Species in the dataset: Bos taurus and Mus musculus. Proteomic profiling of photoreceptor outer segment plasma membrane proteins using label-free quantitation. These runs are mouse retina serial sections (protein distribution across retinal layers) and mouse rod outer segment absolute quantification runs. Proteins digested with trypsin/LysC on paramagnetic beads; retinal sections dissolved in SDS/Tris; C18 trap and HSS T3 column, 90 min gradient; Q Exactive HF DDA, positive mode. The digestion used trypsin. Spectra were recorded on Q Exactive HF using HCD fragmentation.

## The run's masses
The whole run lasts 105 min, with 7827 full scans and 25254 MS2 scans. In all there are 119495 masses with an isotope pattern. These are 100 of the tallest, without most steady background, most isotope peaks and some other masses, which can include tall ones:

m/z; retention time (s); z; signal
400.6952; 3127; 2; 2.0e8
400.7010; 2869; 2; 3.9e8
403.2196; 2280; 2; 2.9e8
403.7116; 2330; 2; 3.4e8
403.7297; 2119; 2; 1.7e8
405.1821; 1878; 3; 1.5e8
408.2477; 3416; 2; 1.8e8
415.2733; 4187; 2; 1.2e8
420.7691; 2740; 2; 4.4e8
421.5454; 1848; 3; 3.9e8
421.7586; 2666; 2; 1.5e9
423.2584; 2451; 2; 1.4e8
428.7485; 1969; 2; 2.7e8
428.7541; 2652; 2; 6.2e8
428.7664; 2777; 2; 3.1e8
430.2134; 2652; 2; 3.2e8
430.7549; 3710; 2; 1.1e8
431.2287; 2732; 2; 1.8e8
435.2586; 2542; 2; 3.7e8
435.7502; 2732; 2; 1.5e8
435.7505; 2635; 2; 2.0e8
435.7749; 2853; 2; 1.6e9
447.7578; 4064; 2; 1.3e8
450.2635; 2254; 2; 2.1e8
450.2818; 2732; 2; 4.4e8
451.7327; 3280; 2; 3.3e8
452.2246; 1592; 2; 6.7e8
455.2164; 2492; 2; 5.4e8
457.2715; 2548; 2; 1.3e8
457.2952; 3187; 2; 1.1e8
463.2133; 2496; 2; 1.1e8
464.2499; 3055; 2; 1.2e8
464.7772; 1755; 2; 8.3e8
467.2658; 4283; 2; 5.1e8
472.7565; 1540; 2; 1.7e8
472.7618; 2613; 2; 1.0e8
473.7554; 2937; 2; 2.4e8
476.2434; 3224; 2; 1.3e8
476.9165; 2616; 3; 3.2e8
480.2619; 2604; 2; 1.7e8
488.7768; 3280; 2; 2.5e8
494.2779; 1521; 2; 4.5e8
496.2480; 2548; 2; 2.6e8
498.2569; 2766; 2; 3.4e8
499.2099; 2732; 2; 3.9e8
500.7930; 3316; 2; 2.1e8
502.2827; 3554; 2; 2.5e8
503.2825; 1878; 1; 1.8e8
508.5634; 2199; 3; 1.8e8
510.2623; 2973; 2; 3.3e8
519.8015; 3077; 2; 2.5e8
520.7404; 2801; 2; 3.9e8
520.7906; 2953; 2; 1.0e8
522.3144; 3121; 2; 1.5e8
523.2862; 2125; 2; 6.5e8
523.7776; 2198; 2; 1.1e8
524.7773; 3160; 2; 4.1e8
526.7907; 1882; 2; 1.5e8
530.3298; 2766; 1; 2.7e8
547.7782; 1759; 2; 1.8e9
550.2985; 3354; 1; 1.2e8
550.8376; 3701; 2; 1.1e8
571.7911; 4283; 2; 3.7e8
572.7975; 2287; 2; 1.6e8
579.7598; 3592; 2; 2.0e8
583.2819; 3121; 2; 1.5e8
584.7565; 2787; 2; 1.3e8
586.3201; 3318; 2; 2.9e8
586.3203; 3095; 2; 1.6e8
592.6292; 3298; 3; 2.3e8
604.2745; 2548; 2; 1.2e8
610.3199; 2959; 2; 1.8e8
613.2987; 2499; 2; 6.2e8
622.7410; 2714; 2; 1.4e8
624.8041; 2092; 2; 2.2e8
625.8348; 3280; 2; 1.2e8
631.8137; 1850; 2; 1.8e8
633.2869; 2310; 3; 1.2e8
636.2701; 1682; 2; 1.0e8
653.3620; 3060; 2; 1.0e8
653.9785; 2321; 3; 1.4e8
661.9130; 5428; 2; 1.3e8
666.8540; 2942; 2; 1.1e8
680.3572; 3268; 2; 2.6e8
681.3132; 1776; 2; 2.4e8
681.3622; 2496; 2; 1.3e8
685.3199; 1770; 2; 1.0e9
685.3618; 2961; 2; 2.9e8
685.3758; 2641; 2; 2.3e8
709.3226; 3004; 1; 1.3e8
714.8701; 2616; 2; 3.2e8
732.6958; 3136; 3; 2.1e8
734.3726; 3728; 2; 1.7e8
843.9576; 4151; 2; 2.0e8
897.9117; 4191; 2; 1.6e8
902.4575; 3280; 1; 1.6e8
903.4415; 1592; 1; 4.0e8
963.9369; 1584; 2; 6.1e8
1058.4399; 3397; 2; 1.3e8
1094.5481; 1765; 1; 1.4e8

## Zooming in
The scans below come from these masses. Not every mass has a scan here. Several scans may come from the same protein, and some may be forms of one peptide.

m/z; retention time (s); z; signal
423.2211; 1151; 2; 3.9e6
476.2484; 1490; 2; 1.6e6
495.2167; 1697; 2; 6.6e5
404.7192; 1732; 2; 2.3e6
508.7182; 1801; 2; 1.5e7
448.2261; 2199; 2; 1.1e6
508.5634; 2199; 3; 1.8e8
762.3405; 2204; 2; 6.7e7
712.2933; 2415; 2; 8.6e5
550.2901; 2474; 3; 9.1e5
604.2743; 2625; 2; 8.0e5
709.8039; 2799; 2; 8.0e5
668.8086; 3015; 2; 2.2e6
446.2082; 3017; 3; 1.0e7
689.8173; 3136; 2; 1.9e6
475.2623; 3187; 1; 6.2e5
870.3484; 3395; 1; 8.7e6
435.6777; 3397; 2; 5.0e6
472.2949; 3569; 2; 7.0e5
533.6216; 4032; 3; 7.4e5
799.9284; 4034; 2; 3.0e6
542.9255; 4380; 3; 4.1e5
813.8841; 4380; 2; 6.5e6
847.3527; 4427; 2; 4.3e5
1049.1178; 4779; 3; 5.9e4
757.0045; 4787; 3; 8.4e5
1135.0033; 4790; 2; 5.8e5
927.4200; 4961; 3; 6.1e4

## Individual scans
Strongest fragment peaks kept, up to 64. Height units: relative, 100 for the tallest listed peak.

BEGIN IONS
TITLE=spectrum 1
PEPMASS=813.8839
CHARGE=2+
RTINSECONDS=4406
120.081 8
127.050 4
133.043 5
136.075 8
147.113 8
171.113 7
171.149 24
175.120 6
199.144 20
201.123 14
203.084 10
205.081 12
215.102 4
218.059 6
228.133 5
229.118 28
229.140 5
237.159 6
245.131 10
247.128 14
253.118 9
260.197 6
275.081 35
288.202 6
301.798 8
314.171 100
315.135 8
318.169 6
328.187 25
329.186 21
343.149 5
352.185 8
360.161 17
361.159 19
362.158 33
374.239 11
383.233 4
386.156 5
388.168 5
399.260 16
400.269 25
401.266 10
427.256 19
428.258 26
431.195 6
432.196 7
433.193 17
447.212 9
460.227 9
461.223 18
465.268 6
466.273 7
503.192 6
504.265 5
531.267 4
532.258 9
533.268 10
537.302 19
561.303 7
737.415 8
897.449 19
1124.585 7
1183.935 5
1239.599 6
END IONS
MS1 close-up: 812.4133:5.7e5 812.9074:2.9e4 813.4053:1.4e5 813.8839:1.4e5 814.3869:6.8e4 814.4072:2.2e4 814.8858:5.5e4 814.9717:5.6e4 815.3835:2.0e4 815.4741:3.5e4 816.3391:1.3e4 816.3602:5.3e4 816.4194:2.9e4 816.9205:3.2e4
Best match: C[Carbamidomethyl]GGLDNIC[Carbamidomethyl]SIYNLK [confident, 99%]
Assigned peaks: 133.043 = a1; 136.075 = immonium Y; 147.113 = y1; 218.059 = b2; 260.197 = y2; 275.081 = b3; 374.239 = y3; 388.168 = b4; 503.192 = b5; 537.302 = y4; 737.415 = y6; 897.449 = y7; 1124.585 = y9; 1239.599 = y10

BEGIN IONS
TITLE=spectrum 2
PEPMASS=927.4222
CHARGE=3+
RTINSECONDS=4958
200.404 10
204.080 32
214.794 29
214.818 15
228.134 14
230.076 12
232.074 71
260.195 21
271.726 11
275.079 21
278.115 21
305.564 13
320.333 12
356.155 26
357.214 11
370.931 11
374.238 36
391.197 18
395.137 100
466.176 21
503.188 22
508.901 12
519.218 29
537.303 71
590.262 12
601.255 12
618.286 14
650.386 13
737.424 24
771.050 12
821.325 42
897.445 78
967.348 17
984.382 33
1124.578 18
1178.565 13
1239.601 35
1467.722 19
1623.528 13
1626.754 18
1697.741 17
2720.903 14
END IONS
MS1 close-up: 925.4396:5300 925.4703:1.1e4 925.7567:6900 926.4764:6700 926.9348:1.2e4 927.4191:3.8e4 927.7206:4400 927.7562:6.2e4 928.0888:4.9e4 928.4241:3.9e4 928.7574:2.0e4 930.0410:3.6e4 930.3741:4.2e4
Compared with scan 1, this peptide measures about 1153.49 Da heavier. The peaks in common include scan 1's y2, y3, y4, y6, y7, y9 and y10.
Best match: C[Carbamidomethyl]AYAPSGNYVAC[Carbamidomethyl]GGLDNIC[Carbamidomethyl]SIYNLK [confident, 99%]
Assigned peaks: 204.080 = a2; 228.134 = internal NI; 230.076 = internal DN; 232.074 = b2; 260.195 = y2; 275.079 = internal C[Carbamidomethyl]GG; 278.115 = internal NY; 356.155 = internal PSGN; 357.214 = y3-NH3; 374.238 = y3; 391.197 = internal IYN; 395.137 = b3; 466.176 = b4; 503.188 = internal DNIC[Carbamidomethyl]; 519.218 = internal PSGNY; 537.303 = y4; 618.286 = internal PSGNYV; 650.386 = y5; 737.424 = y6; 821.325 = b8; 897.445 = y7; 967.348 = b9-NH3; 984.382 = b9; 1124.578 = y9; 1239.601 = y10; 1626.754 = y14

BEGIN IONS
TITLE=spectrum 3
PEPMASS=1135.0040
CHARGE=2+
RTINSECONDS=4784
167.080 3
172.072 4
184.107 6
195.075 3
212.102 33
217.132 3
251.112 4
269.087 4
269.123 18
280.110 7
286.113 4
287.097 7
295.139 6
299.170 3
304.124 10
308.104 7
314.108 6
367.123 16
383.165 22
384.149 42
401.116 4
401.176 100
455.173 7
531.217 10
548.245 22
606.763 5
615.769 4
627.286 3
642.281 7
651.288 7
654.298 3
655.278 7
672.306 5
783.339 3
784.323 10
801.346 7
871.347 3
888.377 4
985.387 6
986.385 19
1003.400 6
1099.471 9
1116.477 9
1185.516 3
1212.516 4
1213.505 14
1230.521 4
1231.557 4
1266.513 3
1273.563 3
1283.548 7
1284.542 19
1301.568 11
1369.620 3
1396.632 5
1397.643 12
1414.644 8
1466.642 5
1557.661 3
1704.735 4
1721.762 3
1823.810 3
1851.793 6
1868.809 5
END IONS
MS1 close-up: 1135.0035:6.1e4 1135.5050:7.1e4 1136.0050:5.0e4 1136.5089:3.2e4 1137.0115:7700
Best match: QTFTGHESDINAIC[Carbamidomethyl]FFPNGN [confident, 99%]
Assigned peaks: 172.072 = y2-H2O; 212.102 = b2-H2O; 269.123 = internal PNG; 280.110 = internal C[Carbamidomethyl]F-CO; 286.113 = y3-H2O; 287.097 = y3-NH3; 299.170 = internal INA; 304.124 = y3; 308.104 = internal C[Carbamidomethyl]F; 383.165 = y4-H2O; 384.149 = y4-NH3; 401.176 = y4; 455.173 = internal C[Carbamidomethyl]FF; 531.217 = y5-NH3; 548.245 = y5; 606.763 = b11-H2O(2+); 615.769 = b11(2+); 642.281 = b12-H2O(2+); 651.288 = b12(2+); 654.298 = b6-H2O; 655.278 = b6-NH3; 672.306 = b6; 783.339 = b7-H2O; 784.323 = b7-NH3; 801.346 = b7; 871.347 = b8-NH3; 888.377 = b8; 985.387 = b9-H2O; 986.385 = b9-NH3; 1003.400 = b9; 1099.471 = b10-NH3; 1116.477 = b10; 1212.516 = b11-H2O; 1213.505 = b11-NH3; 1230.521 = b11; 1283.548 = b12-H2O; 1284.542 = b12-NH3; 1301.568 = b12; 1396.632 = b13-H2O; 1397.643 = b13-NH3; 1414.644 = b13; 1557.661 = b14-NH3; 1704.735 = b15-NH3; 1721.762 = b15; 1851.793 = b16-NH3; 1868.809 = b16

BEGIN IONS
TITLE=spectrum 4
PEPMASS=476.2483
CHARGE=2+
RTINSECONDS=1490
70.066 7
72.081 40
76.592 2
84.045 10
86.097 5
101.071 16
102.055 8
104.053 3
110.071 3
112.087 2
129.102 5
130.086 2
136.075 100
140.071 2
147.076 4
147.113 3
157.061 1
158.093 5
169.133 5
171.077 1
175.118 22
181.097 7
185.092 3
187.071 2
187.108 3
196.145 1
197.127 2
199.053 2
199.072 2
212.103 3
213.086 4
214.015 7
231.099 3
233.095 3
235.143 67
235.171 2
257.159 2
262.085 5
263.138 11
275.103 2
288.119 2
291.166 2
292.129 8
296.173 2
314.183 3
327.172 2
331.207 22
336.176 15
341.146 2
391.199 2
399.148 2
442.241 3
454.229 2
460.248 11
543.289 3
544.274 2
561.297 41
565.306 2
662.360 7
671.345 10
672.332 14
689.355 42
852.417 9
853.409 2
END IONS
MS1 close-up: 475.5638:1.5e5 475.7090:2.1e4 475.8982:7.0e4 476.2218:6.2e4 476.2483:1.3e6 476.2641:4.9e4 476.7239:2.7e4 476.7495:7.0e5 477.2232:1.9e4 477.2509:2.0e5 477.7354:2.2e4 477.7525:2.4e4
Best match: VYQTEGVR [confident, 99%]
Assigned peaks: 72.081 = immonium V; 84.045 = immonium E-H2O; 101.071 = immonium Q; 102.055 = immonium E; 112.087 = immonium R-NH3; 136.075 = immonium Y; 158.093 = y1-NH3; 175.118 = y1; 187.071 = internal EG; 213.086 = internal TE-H2O; 231.099 = internal TE; 235.143 = a2; 257.159 = y2-NH3; 263.138 = b2; 288.119 = internal TEG; 292.129 = internal YQ; 314.183 = y3-NH3; 331.207 = y3; 336.176 = y6-H2O(2+); 391.199 = b3; 442.241 = y4-H2O; 460.248 = y4; 543.289 = y5-H2O; 544.274 = y5-NH3; 561.297 = y5; 671.345 = y6-H2O; 672.332 = y6-NH3; 689.355 = y6; 852.417 = y7

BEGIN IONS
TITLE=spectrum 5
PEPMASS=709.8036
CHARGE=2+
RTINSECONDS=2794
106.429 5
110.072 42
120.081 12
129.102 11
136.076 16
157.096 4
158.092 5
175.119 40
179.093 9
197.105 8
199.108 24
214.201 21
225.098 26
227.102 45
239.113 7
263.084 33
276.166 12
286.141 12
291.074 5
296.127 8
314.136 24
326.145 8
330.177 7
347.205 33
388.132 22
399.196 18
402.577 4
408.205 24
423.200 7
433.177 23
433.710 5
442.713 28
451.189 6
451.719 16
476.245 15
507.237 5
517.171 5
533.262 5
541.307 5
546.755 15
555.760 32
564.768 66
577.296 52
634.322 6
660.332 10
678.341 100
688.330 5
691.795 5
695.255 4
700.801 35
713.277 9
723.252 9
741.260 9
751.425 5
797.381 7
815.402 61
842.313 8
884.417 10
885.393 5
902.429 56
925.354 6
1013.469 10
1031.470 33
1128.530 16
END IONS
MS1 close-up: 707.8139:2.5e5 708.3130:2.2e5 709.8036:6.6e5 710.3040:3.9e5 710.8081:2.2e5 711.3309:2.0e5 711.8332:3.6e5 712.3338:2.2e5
Best match: C[Pyro-carbamidomethyl]FPESHTTEATR [likely, 75%]; or another sequence or form [unlikely, 25%]
Assigned peaks: 110.072 = immonium H; 120.081 = immonium F; 158.092 = y1-NH3; 175.119 = y1; 199.108 = internal PE-CO; 225.098 = internal SH; 227.102 = internal PE; 239.113 = internal HT; 263.084 = a2; 276.166 = y2; 291.074 = b2; 314.136 = internal PES; 326.145 = internal SHT; 330.177 = y3-NH3; 347.205 = y3; 388.132 = b3; 399.196 = y7-H2O(2+); 408.205 = y7(2+); 442.713 = y8-H2O(2+); 451.719 = y8(2+); 476.245 = y4; 507.237 = y9-H2O(2+); 517.171 = b4; 555.760 = y10-H2O(2+); 564.768 = y10(2+); 577.296 = y5; 660.332 = y6-H2O; 678.341 = y6; 700.801 = prec-H2O(2+); 723.252 = b6-H2O; 741.260 = b6; 797.381 = y7-H2O; 815.402 = y7; 842.313 = b7; 884.417 = y8-H2O; 885.393 = y8-NH3; 902.429 = y8; 925.354 = b8-H2O; 1013.469 = y9-H2O; 1031.470 = y9; 1128.530 = y10

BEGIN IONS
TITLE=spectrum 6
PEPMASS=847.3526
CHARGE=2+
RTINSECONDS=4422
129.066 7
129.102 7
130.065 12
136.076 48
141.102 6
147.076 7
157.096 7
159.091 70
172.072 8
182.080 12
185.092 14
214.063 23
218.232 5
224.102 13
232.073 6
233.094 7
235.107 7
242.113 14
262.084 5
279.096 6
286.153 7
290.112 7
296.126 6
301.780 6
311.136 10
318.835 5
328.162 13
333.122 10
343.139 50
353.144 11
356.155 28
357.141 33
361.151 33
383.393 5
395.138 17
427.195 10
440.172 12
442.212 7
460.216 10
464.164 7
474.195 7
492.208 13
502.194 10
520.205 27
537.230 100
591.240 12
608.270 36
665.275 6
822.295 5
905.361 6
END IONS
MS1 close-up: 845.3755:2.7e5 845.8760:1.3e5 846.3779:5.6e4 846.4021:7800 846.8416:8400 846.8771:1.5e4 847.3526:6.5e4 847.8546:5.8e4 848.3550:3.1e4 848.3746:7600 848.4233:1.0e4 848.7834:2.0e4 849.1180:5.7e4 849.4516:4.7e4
Best match: SSWVMTC[Carbamidomethyl]AYAPSGNY [confident, 99%]
Assigned peaks: 136.076 = immonium Y; 147.076 = a2; 157.096 = internal PS-CO; 159.091 = immonium W; 172.072 = internal GN; 182.080 = y1; 185.092 = internal PS; 224.102 = internal PSG-H2O; 232.073 = internal C[Carbamidomethyl]A; 233.094 = internal MT; 235.107 = internal AY; 242.113 = internal PSG; 262.084 = internal TC[Carbamidomethyl]; 279.096 = y2-NH3; 286.153 = internal WV; 296.126 = y2; 333.122 = internal TC[Carbamidomethyl]A; 343.139 = b3-H2O; 353.144 = y3; 356.155 = internal PSGN; 361.151 = b3; 395.138 = internal C[Carbamidomethyl]AY; 440.172 = y4; 442.212 = b4-H2O; 460.216 = b4; 464.164 = internal MTC[Carbamidomethyl]A; 520.205 = y5-NH3; 537.230 = y5; 591.240 = y6-NH3; 608.270 = y6; 905.361 = b8-H2O

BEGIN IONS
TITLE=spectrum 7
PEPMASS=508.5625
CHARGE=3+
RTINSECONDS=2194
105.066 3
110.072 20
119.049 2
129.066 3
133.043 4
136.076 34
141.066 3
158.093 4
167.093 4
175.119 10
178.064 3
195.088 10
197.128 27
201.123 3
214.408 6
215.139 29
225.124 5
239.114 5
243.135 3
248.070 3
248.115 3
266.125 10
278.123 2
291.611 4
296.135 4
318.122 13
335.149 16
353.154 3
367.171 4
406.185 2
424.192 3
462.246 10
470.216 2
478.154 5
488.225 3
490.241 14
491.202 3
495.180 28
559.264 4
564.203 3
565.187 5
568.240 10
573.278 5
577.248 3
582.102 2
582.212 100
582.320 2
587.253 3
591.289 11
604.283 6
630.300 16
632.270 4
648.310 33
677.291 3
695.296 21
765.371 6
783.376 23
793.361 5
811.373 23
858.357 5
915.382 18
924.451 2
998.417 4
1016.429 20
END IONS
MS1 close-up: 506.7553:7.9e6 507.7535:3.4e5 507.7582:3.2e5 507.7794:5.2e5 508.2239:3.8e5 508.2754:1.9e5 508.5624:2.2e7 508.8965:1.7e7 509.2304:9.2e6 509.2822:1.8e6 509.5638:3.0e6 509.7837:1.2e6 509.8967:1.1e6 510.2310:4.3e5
Best match: ELAGHTGYLSC[Carbamidomethyl]C[Carbamidomethyl]R [confident, 99%]
Assigned peaks: 110.072 = immonium H; 129.066 = internal AG; 133.043 = immonium C(cam); 136.076 = immonium Y; 158.093 = y1-NH3; 167.093 = internal GH-CO; 175.119 = y1; 195.088 = internal GH; 201.123 = internal LS; 215.139 = a2; 225.124 = b2-H2O; 239.114 = internal HT; 243.135 = b2; 248.070 = internal SC[Carbamidomethyl]; 266.125 = internal AGH; 278.123 = internal GHT-H2O; 291.611 = y4(2+); 296.135 = internal GHT; 318.122 = y2-NH3; 335.149 = y2; 353.154 = internal GHTG; 367.171 = internal AGHT; 478.154 = y3-NH3; 490.241 = b5-H2O; 495.180 = y3; 564.203 = y4-H2O; 565.187 = y4-NH3; 568.240 = y9-H2O(2+); 577.248 = y9(2+); 582.212 = y4; 591.289 = b6-H2O; 632.270 = y11-H2O(2+); 648.310 = b7-H2O; 677.291 = y5-H2O; 695.296 = y5; 811.373 = b8-H2O; 858.357 = y6; 915.382 = y7; 924.451 = b9-H2O; 998.417 = y8-H2O; 1016.429 = y8

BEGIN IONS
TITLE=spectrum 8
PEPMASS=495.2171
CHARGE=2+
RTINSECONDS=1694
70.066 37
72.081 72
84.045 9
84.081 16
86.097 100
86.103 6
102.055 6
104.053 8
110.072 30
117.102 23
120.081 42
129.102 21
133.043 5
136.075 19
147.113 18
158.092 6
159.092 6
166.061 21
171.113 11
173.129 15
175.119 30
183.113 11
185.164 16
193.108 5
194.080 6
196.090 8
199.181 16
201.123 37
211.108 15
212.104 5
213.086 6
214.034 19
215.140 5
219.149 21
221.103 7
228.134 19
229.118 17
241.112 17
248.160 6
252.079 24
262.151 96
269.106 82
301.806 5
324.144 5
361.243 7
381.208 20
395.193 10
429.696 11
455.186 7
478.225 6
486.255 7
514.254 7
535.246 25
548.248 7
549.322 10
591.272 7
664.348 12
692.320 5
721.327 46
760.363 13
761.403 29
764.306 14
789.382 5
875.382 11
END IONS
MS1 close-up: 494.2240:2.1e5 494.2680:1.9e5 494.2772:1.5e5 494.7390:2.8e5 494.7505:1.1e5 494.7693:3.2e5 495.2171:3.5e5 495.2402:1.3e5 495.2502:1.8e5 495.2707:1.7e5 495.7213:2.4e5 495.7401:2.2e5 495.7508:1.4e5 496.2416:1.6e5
Best match: MHWGTDSR [confident, 99%]
Assigned peaks: 104.053 = immonium M; 110.072 = immonium H; 158.092 = y1-NH3; 159.092 = immonium W; 175.119 = y1; 241.112 = a2; 262.151 = y2; 269.106 = b2; 429.696 = y7(2+); 455.186 = b3; 478.225 = y4; 535.246 = y5; 721.327 = y6

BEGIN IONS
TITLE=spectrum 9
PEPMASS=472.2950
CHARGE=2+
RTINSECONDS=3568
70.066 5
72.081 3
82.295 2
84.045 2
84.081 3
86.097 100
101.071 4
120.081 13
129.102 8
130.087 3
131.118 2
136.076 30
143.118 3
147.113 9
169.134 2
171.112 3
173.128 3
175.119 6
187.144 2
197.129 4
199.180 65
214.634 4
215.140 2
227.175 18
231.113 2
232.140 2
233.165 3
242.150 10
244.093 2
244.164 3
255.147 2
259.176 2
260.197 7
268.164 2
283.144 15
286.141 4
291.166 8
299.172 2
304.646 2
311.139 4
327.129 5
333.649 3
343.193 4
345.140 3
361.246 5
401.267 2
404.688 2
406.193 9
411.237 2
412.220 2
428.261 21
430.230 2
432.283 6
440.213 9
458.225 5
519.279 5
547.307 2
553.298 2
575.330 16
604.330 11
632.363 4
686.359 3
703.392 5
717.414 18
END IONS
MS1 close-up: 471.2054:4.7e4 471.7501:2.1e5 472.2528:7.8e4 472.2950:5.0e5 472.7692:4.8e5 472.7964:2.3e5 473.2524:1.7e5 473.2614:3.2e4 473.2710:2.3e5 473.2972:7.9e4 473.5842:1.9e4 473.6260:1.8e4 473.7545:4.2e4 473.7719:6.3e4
Best match: LIIGDATLK [confident, 99%]
Assigned peaks: 84.081 = immonium K-NH3; 86.097 = immonium L/I; 129.102 = y1-H2O; 130.087 = y1-NH3; 143.118 = internal IG-CO; 147.113 = y1; 171.112 = internal IG; 187.144 = internal TL-CO; 197.129 = internal TL-H2O; 199.180 = a2; 215.140 = internal TL; 227.175 = b2; 244.093 = internal GDA; 260.197 = y2; 286.141 = internal IGD; 345.140 = internal GDAT; 361.246 = y3; 432.283 = y4; 547.307 = y5; 604.330 = y6; 717.414 = y7

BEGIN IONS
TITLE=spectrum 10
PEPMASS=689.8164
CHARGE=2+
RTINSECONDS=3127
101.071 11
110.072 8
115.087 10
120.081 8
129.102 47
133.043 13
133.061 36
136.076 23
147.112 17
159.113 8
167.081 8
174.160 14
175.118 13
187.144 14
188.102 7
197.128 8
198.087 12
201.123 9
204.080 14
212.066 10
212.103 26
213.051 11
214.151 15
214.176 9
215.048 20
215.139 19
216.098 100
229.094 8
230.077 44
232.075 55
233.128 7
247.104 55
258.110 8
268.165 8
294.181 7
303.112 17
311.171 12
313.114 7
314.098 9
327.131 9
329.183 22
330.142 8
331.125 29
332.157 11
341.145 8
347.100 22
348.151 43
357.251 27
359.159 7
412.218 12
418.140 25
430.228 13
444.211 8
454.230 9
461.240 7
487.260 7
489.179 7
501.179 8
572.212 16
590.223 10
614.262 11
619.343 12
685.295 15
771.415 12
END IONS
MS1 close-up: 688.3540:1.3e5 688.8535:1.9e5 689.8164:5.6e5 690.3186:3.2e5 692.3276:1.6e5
Best match: AC[Carbamidomethyl]ADATLSQITNN [confident, 99%]
Assigned peaks: 101.071 = immonium Q; 133.043 = immonium C(cam); 133.061 = y1; 204.080 = a2; 229.094 = y2-H2O; 230.077 = y2-NH3; 232.075 = b2; 247.104 = y2; 258.110 = internal ADA; 303.112 = b3; 311.171 = internal LSQ-H2O; 329.183 = internal LSQ; 330.142 = y3-H2O; 331.125 = y3-NH3; 347.100 = internal C[Carbamidomethyl]AD; 348.151 = y3; 359.159 = internal ADAT; 418.140 = b4; 430.228 = internal TLSQ; 444.211 = y4-NH3; 461.240 = y4; 489.179 = b5; 572.212 = b6-H2O; 590.223 = b6; 685.295 = b7-H2O

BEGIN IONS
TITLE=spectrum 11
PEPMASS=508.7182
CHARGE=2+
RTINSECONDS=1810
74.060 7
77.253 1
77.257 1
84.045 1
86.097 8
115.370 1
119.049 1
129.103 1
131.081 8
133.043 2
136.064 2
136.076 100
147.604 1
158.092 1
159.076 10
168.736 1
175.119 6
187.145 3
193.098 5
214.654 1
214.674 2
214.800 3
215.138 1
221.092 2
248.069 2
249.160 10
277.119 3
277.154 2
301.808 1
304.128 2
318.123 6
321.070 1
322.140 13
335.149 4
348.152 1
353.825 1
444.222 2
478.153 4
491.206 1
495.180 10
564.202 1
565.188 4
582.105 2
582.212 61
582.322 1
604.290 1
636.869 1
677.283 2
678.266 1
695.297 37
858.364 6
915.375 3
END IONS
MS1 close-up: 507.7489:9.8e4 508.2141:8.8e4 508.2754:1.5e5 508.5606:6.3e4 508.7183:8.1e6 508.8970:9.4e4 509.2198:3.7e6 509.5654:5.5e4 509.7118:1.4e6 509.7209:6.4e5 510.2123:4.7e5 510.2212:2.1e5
Compared with scan 7, this peptide measures about 507.24 Da lighter. Shared peaks include that scan's y1, y2, y3, y4, y5, y6 and y7.
Best match: TGYLSC[Carbamidomethyl]C[Carbamidomethyl]R [confident, 99%]
Assigned peaks: 74.060 = a1; 86.097 = immonium L/I; 131.081 = a2; 133.043 = immonium C(cam); 136.076 = immonium Y; 158.092 = y1-NH3; 159.076 = b2; 175.119 = y1; 193.098 = internal GY-CO; 221.092 = internal GY; 248.069 = internal SC[Carbamidomethyl]; 249.160 = internal YL-CO; 277.154 = internal YL; 304.128 = b3-H2O; 318.123 = y2-NH3; 321.070 = internal C[Carbamidomethyl]C[Carbamidomethyl]; 322.140 = b3; 335.149 = y2; 348.152 = y5(2+); 478.153 = y3-NH3; 495.180 = y3; 564.202 = y4-H2O; 565.188 = y4-NH3; 582.212 = y4; 677.283 = y5-H2O; 678.266 = y5-NH3; 695.297 = y5; 858.364 = y6; 915.375 = y7

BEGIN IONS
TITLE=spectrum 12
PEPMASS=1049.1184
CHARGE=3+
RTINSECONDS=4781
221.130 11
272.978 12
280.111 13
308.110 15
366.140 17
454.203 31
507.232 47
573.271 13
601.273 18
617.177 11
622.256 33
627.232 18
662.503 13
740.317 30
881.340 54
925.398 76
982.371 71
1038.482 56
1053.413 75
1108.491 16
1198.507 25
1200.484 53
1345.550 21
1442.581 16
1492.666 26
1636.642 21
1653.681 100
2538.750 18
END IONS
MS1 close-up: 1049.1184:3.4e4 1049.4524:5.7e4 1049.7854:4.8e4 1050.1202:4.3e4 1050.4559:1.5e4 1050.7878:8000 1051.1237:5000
Best match: TGHESDINAIC[Carbamidomethyl]FFPNGNAFATGSDDATC[Carbamidomethyl]R [probable, 90%]
Assigned peaks: 454.203 = b9-H2O(2+); 507.232 = y4; 601.273 = internal PNGNAF; 622.256 = y5; 627.232 = b6; 740.317 = b7; 881.340 = y8; 925.398 = b9; 982.371 = y9; 1038.482 = b10; 1053.413 = y10; 1198.507 = b11; 1200.484 = y11; 1345.550 = b12; 1442.581 = y14; 1492.666 = b13; 1636.642 = y16-NH3; 1653.681 = y16

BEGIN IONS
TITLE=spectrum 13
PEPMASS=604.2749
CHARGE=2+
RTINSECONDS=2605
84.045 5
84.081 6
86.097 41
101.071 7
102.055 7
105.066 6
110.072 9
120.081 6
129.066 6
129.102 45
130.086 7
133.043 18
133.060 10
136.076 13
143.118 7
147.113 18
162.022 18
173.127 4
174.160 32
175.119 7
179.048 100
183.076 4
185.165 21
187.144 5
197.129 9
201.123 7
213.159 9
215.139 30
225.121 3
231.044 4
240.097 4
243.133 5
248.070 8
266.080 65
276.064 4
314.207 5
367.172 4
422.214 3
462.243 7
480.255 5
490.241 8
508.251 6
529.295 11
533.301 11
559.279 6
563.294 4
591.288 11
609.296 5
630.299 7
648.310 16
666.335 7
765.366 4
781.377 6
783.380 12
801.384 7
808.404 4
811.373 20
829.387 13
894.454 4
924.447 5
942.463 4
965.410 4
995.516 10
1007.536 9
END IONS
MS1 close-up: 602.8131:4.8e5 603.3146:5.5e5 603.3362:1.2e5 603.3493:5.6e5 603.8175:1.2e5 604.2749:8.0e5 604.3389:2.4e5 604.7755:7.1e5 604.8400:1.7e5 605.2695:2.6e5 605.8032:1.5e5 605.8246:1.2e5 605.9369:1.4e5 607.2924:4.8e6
Against scan 7, the neutral mass is about 316.13 Da lighter. Shared peaks include scan 7's b2. Moved by the same mass: scan 7's y3 to 179.048 (y1 here), y4 to 266.080 (y2 here).
Best match: ELAGHTGYLSC[Carbamidomethyl] [confident, 99%]
Assigned peaks: 84.045 = immonium E-H2O; 86.097 = immonium L/I; 101.071 = internal AG-CO; 102.055 = a1; 110.072 = immonium H; 129.066 = internal AG; 133.043 = immonium C(cam); 136.076 = immonium Y; 173.127 = internal LS-CO; 179.048 = y1; 201.123 = internal LS; 215.139 = a2; 225.121 = b2-H2O; 243.133 = b2; 248.070 = y2-H2O; 266.080 = y2; 367.172 = internal AGHT; 480.255 = a5; 490.241 = b5-H2O; 508.251 = b5; 591.288 = b6-H2O; 609.296 = b6; 648.310 = b7-H2O; 801.384 = a8; 811.373 = b8-H2O; 829.387 = b8; 924.447 = b9-H2O; 942.463 = b9; 965.410 = y9

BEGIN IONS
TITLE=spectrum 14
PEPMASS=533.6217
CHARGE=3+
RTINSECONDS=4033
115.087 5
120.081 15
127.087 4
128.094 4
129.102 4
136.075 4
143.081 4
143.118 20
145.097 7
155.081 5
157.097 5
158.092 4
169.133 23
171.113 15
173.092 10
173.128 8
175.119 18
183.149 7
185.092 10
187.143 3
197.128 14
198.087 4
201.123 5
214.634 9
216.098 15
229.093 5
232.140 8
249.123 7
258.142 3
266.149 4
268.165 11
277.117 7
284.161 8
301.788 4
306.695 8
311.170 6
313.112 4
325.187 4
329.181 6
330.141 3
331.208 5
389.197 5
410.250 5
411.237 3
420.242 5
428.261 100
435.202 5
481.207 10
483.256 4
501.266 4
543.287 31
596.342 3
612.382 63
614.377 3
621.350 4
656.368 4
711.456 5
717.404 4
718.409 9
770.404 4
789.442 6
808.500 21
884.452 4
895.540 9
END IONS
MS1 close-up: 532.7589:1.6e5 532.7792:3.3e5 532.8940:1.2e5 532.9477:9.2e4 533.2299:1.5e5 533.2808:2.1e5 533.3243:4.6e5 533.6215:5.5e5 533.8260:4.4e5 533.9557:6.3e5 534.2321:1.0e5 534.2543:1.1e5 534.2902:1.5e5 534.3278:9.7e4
Best match: ATLSQITNNIDPVGR [confident, 99%]
Assigned peaks: 145.097 = a2; 155.081 = b2-H2O; 158.092 = y1-NH3; 173.092 = b2; 175.119 = y1; 214.634 = y4(2+); 232.140 = y2; 268.165 = b3-H2O; 311.170 = internal LSQ-H2O; 329.181 = internal LSQ; 330.141 = internal TNN; 331.208 = y3; 410.250 = y4-H2O; 411.237 = y4-NH3; 428.261 = y4; 483.256 = b5-H2O; 501.266 = b5; 543.287 = y5; 596.342 = b6-H2O; 656.368 = y6; 884.452 = y8

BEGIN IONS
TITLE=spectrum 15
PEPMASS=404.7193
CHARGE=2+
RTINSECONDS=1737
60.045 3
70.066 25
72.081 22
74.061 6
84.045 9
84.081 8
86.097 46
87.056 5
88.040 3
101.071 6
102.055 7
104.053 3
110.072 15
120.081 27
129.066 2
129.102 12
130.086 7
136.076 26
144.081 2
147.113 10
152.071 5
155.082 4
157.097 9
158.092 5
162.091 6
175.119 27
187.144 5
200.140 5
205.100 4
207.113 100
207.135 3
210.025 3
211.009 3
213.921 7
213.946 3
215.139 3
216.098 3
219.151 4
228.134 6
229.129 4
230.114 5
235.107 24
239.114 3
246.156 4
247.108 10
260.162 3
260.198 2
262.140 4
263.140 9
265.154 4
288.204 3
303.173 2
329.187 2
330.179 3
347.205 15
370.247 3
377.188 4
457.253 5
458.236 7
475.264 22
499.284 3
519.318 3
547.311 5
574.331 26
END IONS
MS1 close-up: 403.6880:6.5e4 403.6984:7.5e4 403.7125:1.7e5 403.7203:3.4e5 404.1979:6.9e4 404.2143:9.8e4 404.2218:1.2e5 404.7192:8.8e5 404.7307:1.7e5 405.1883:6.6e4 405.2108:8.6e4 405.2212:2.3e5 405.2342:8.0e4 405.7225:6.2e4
Best match: SFVQTAR [confident, 99%]
Assigned peaks: 60.045 = a1; 72.081 = immonium V; 74.061 = immonium T; 84.045 = immonium Q-NH3; 101.071 = immonium Q; 120.081 = immonium F; 158.092 = y1-NH3; 175.119 = y1; 200.140 = internal VQ-CO; 207.113 = a2; 228.134 = internal VQ; 229.129 = y2-NH3; 230.114 = internal QT; 235.107 = b2; 246.156 = y2; 330.179 = y3-NH3; 347.205 = y3; 457.253 = y4-H2O; 458.236 = y4-NH3; 475.264 = y4; 574.331 = y5

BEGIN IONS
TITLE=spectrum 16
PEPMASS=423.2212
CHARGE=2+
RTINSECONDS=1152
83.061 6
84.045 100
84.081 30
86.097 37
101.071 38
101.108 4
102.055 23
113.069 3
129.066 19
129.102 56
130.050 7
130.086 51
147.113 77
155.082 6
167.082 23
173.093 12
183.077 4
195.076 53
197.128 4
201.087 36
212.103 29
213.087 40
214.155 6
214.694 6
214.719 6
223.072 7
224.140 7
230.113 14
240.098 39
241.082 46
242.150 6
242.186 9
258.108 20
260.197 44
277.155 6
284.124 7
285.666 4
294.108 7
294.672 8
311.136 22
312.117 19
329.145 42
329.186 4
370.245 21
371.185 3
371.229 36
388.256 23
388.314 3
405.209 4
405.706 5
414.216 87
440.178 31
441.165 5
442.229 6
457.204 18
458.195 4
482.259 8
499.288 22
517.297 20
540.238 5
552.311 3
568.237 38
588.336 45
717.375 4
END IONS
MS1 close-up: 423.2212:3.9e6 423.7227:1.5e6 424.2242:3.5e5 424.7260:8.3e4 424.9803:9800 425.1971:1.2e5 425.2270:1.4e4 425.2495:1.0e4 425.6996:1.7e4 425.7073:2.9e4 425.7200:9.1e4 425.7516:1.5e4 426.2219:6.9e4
Best match: QEAEQLK [confident, 99%]
Assigned peaks: 84.045 = immonium E-H2O; 84.081 = immonium K-NH3; 86.097 = immonium L/I; 101.071 = a1; 101.108 = immonium K; 102.055 = immonium E; 129.102 = y1-H2O; 130.086 = y1-NH3; 147.113 = y1; 173.093 = internal EA-CO; 183.077 = internal EA-H2O; 201.087 = internal EA; 214.155 = internal QL-CO; 230.113 = a2; 240.098 = b2-H2O; 241.082 = b2-NH3; 242.150 = internal QL; 242.186 = y2-H2O; 258.108 = b2; 260.197 = y2; 285.666 = y5-H2O(2+); 294.672 = y5(2+); 311.136 = b3-H2O; 312.117 = b3-NH3; 329.145 = b3; 370.245 = y3-H2O; 371.229 = y3-NH3; 388.256 = y3; 414.216 = prec-H2O(2+); 440.178 = b4-H2O; 441.165 = b4-NH3; 442.229 = internal AEQL; 499.288 = y4-H2O; 517.297 = y4; 568.237 = b5-H2O; 588.336 = y5; 717.375 = y6

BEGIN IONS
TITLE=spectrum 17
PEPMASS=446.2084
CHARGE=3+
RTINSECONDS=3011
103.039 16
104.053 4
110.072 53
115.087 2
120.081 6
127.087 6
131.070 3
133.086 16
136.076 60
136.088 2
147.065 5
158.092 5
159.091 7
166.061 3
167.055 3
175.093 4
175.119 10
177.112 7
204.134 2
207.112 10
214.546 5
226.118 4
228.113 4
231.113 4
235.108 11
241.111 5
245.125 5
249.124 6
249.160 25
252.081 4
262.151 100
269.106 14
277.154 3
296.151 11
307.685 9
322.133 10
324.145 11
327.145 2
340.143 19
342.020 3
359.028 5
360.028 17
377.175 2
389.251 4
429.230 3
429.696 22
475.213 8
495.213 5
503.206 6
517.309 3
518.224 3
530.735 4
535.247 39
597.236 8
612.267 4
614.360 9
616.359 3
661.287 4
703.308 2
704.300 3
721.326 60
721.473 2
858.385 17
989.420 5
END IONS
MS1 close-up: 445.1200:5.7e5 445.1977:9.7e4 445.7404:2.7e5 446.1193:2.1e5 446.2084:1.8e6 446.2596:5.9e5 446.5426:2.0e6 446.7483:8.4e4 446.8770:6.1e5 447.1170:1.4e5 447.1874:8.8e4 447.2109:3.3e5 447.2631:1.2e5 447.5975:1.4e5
Against scan 8, the neutral mass is about 347.18 Da heavier. Recurring here: that scan's y1, y2, y5, y6 and y7(2+).
Best match: IYAMHWGTDSR [confident, 99%]
Assigned peaks: 104.053 = immonium M; 110.072 = immonium H; 136.076 = immonium Y; 158.092 = y1-NH3; 159.091 = immonium W; 175.119 = y1; 207.112 = internal YA-CO; 235.108 = internal YA; 241.111 = internal MH-CO; 245.125 = y2-NH3; 249.160 = a2; 262.151 = y2; 269.106 = internal MH; 277.154 = b2; 296.151 = internal HW-CO; 324.145 = internal HW; 340.143 = internal AMH; 377.175 = y3; 429.696 = y7(2+); 495.213 = y8(2+); 503.206 = internal YAMH; 518.224 = y5-NH3; 530.735 = y9(2+); 535.247 = y5; 612.267 = y10(2+); 704.300 = y6-NH3; 721.326 = y6; 858.385 = y7; 989.420 = y8

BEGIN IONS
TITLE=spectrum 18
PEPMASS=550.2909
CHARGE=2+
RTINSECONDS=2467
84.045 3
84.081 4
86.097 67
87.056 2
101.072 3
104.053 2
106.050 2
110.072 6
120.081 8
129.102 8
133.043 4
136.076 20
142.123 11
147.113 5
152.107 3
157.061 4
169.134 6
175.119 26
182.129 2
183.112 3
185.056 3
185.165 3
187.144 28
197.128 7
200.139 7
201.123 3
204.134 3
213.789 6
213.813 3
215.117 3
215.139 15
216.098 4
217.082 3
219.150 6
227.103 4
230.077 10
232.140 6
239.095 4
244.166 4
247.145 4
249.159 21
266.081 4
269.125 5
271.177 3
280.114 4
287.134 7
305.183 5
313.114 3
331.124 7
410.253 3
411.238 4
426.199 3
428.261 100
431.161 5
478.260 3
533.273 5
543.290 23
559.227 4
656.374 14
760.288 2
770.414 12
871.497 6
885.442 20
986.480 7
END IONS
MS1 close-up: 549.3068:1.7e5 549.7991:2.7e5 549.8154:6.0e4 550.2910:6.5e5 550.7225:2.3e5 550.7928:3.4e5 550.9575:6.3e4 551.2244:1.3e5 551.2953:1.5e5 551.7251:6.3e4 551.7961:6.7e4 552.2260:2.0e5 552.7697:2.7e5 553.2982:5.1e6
Relative to scan 14, the neutral mass is about 499.28 Da lighter. The peaks in common include that scan's y1, y2, y4, y5 and y6.
Best match: ITN[Deamidated]NIDPVGR [confident, 98%]
Assigned peaks: 86.097 = immonium L/I; 87.056 = immonium N; 175.119 = y1; 187.144 = a2; 197.128 = b2-H2O; 215.139 = b2; 217.082 = internal TN[Deamidated]; 230.077 = internal N[Deamidated]N; 232.140 = y2; 313.114 = internal TN[Deamidated]N-H2O; 331.124 = internal TN[Deamidated]N; 410.253 = y4-H2O; 411.238 = y4-NH3; 426.199 = b4-H2O; 428.261 = y4; 543.290 = y5; 656.374 = y6; 770.414 = y7; 885.442 = y8

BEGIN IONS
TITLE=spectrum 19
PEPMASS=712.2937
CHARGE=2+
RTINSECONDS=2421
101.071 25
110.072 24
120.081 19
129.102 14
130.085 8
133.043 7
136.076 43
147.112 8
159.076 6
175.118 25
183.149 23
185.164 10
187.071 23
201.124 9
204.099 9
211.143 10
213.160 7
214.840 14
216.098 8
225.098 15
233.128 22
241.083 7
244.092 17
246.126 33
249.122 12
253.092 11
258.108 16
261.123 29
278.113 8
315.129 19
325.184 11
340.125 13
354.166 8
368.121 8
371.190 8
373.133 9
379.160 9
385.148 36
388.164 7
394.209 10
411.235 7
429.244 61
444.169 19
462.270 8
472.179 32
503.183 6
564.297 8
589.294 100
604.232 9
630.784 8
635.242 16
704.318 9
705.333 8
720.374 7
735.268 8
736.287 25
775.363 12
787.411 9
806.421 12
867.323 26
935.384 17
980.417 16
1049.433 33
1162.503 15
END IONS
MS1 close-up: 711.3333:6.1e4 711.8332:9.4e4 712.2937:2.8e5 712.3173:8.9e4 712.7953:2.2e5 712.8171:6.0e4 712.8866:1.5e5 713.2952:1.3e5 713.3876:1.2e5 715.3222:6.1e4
Best match: ADQELMTYSHDN [confident, 99%]
Assigned peaks: 101.071 = immonium Q; 110.072 = immonium H; 136.076 = immonium Y; 159.076 = a2; 187.071 = b2; 315.129 = b3; 340.125 = internal SHD; 368.121 = y3-NH3; 371.190 = internal QEL; 373.133 = internal DQE; 385.148 = y3; 444.169 = b4; 472.179 = y4; 635.242 = y5; 736.287 = y6; 867.323 = y7; 935.384 = b8-NH3; 980.417 = y8

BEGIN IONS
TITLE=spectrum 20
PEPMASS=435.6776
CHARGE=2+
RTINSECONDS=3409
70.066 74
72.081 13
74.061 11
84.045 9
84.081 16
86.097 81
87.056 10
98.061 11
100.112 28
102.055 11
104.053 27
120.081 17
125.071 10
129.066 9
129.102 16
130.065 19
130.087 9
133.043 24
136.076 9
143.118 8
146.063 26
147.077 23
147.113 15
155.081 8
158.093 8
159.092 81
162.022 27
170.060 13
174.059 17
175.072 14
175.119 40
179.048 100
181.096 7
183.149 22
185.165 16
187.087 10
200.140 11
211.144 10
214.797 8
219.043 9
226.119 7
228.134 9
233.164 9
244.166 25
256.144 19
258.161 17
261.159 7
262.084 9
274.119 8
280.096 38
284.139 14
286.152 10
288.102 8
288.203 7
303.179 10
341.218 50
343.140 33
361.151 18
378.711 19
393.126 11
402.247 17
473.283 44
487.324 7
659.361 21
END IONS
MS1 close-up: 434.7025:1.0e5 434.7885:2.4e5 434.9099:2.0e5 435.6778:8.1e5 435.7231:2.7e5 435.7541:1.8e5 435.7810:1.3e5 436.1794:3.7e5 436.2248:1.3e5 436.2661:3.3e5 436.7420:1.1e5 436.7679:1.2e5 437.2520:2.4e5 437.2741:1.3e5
Best match: SSWVMTC[Carbamidomethyl] [probable, 90%]
Assigned peaks: 72.081 = immonium V; 74.061 = immonium T; 104.053 = immonium M; 133.043 = immonium C(cam); 147.077 = a2; 159.092 = immonium W; 175.072 = b2; 179.048 = y1; 262.084 = y2-H2O; 280.096 = y2; 343.140 = b3-H2O; 361.151 = b3; 393.126 = y3-H2O

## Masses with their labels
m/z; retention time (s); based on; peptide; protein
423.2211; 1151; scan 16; QEAEQLK; Gnb1 (or a close relative)
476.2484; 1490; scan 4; VYQTEGVR; Slc25a33
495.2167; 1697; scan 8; MHWGTDSR; Gnb1 (or a close relative)
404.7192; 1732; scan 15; SFVQTAR; Slc25a33
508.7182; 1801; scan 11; TGYLSC[Carbamidomethyl]C[Carbamidomethyl]R; Gnb1 (or a close relative)
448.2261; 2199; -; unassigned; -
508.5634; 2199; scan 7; ELAGHTGYLSC[Carbamidomethyl]C[Carbamidomethyl]R; Gnb1
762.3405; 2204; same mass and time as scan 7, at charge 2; ELAGHTGYLSC[Carbamidomethyl]C[Carbamidomethyl]R; Gnb1
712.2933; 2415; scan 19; ADQELMTYSHDN; Gnb1
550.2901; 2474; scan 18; ITN[Deamidated]NIDPVGR; Gnb1
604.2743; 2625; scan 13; ELAGHTGYLSC[Carbamidomethyl]; Gnb1
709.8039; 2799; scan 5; C[Pyro-carbamidomethyl]FPESHTTEATR (uncertain); Blmh, if the peptide is right
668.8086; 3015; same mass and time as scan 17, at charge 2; IYAMHWGTDSR; Gnb1 (or a close relative)
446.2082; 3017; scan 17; IYAMHWGTDSR; Gnb1 (or a close relative)
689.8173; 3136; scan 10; AC[Carbamidomethyl]ADATLSQITNN; Gnb1
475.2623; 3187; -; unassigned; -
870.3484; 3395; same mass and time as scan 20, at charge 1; SSWVMTC[Carbamidomethyl]; Gnb1 (or a close relative)
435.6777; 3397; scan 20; SSWVMTC[Carbamidomethyl]; Gnb1 (or a close relative)
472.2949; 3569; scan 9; LIIGDATLK; Rpn2
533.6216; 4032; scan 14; ATLSQITNNIDPVGR; Gnb1
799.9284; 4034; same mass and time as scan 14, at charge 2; ATLSQITNNIDPVGR; Gnb1
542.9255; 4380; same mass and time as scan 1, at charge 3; C[Carbamidomethyl]GGLDNIC[Carbamidomethyl]SIYNLK; Gnb1 (or a close relative)
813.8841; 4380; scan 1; C[Carbamidomethyl]GGLDNIC[Carbamidomethyl]SIYNLK; Gnb1 (or a close relative)
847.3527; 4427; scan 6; SSWVMTC[Carbamidomethyl]AYAPSGNY; Gnb1 (or a close relative)
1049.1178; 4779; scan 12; TGHESDINAIC[Carbamidomethyl]FFPNGNAFATGSDDATC[Carbamidomethyl]R; Gnb1
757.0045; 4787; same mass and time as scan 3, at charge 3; QTFTGHESDINAIC[Carbamidomethyl]FFPNGN; Gnb1
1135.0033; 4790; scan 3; QTFTGHESDINAIC[Carbamidomethyl]FFPNGN; Gnb1
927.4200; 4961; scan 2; C[Carbamidomethyl]AYAPSGNYVAC[Carbamidomethyl]GGLDNIC[Carbamidomethyl]SIYNLK; Gnb1 (or a close relative)

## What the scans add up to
- Scans 1, 2, 3, 6, 7, 8, 10, 11, 12, 13, 14, 16, 17, 18, 19 and 20: 16 peptides of Guanine nucleotide-binding protein G(I)/G(S)/G(T) subunit beta-1 (Gnb1, P62874). These scans cover residues 9-15, 24-42, 58-68, 97-127, 138-150, 220-251 and 257-268 of its 340 residues. 8 of the peptides could also come from a close relative.
- Scans 4 and 15: 2 peptides of Solute carrier family 25 member 33 (Slc25a33, Q3TZX3). These scans cover residues 177-184 and 270-276 of its 320 residues.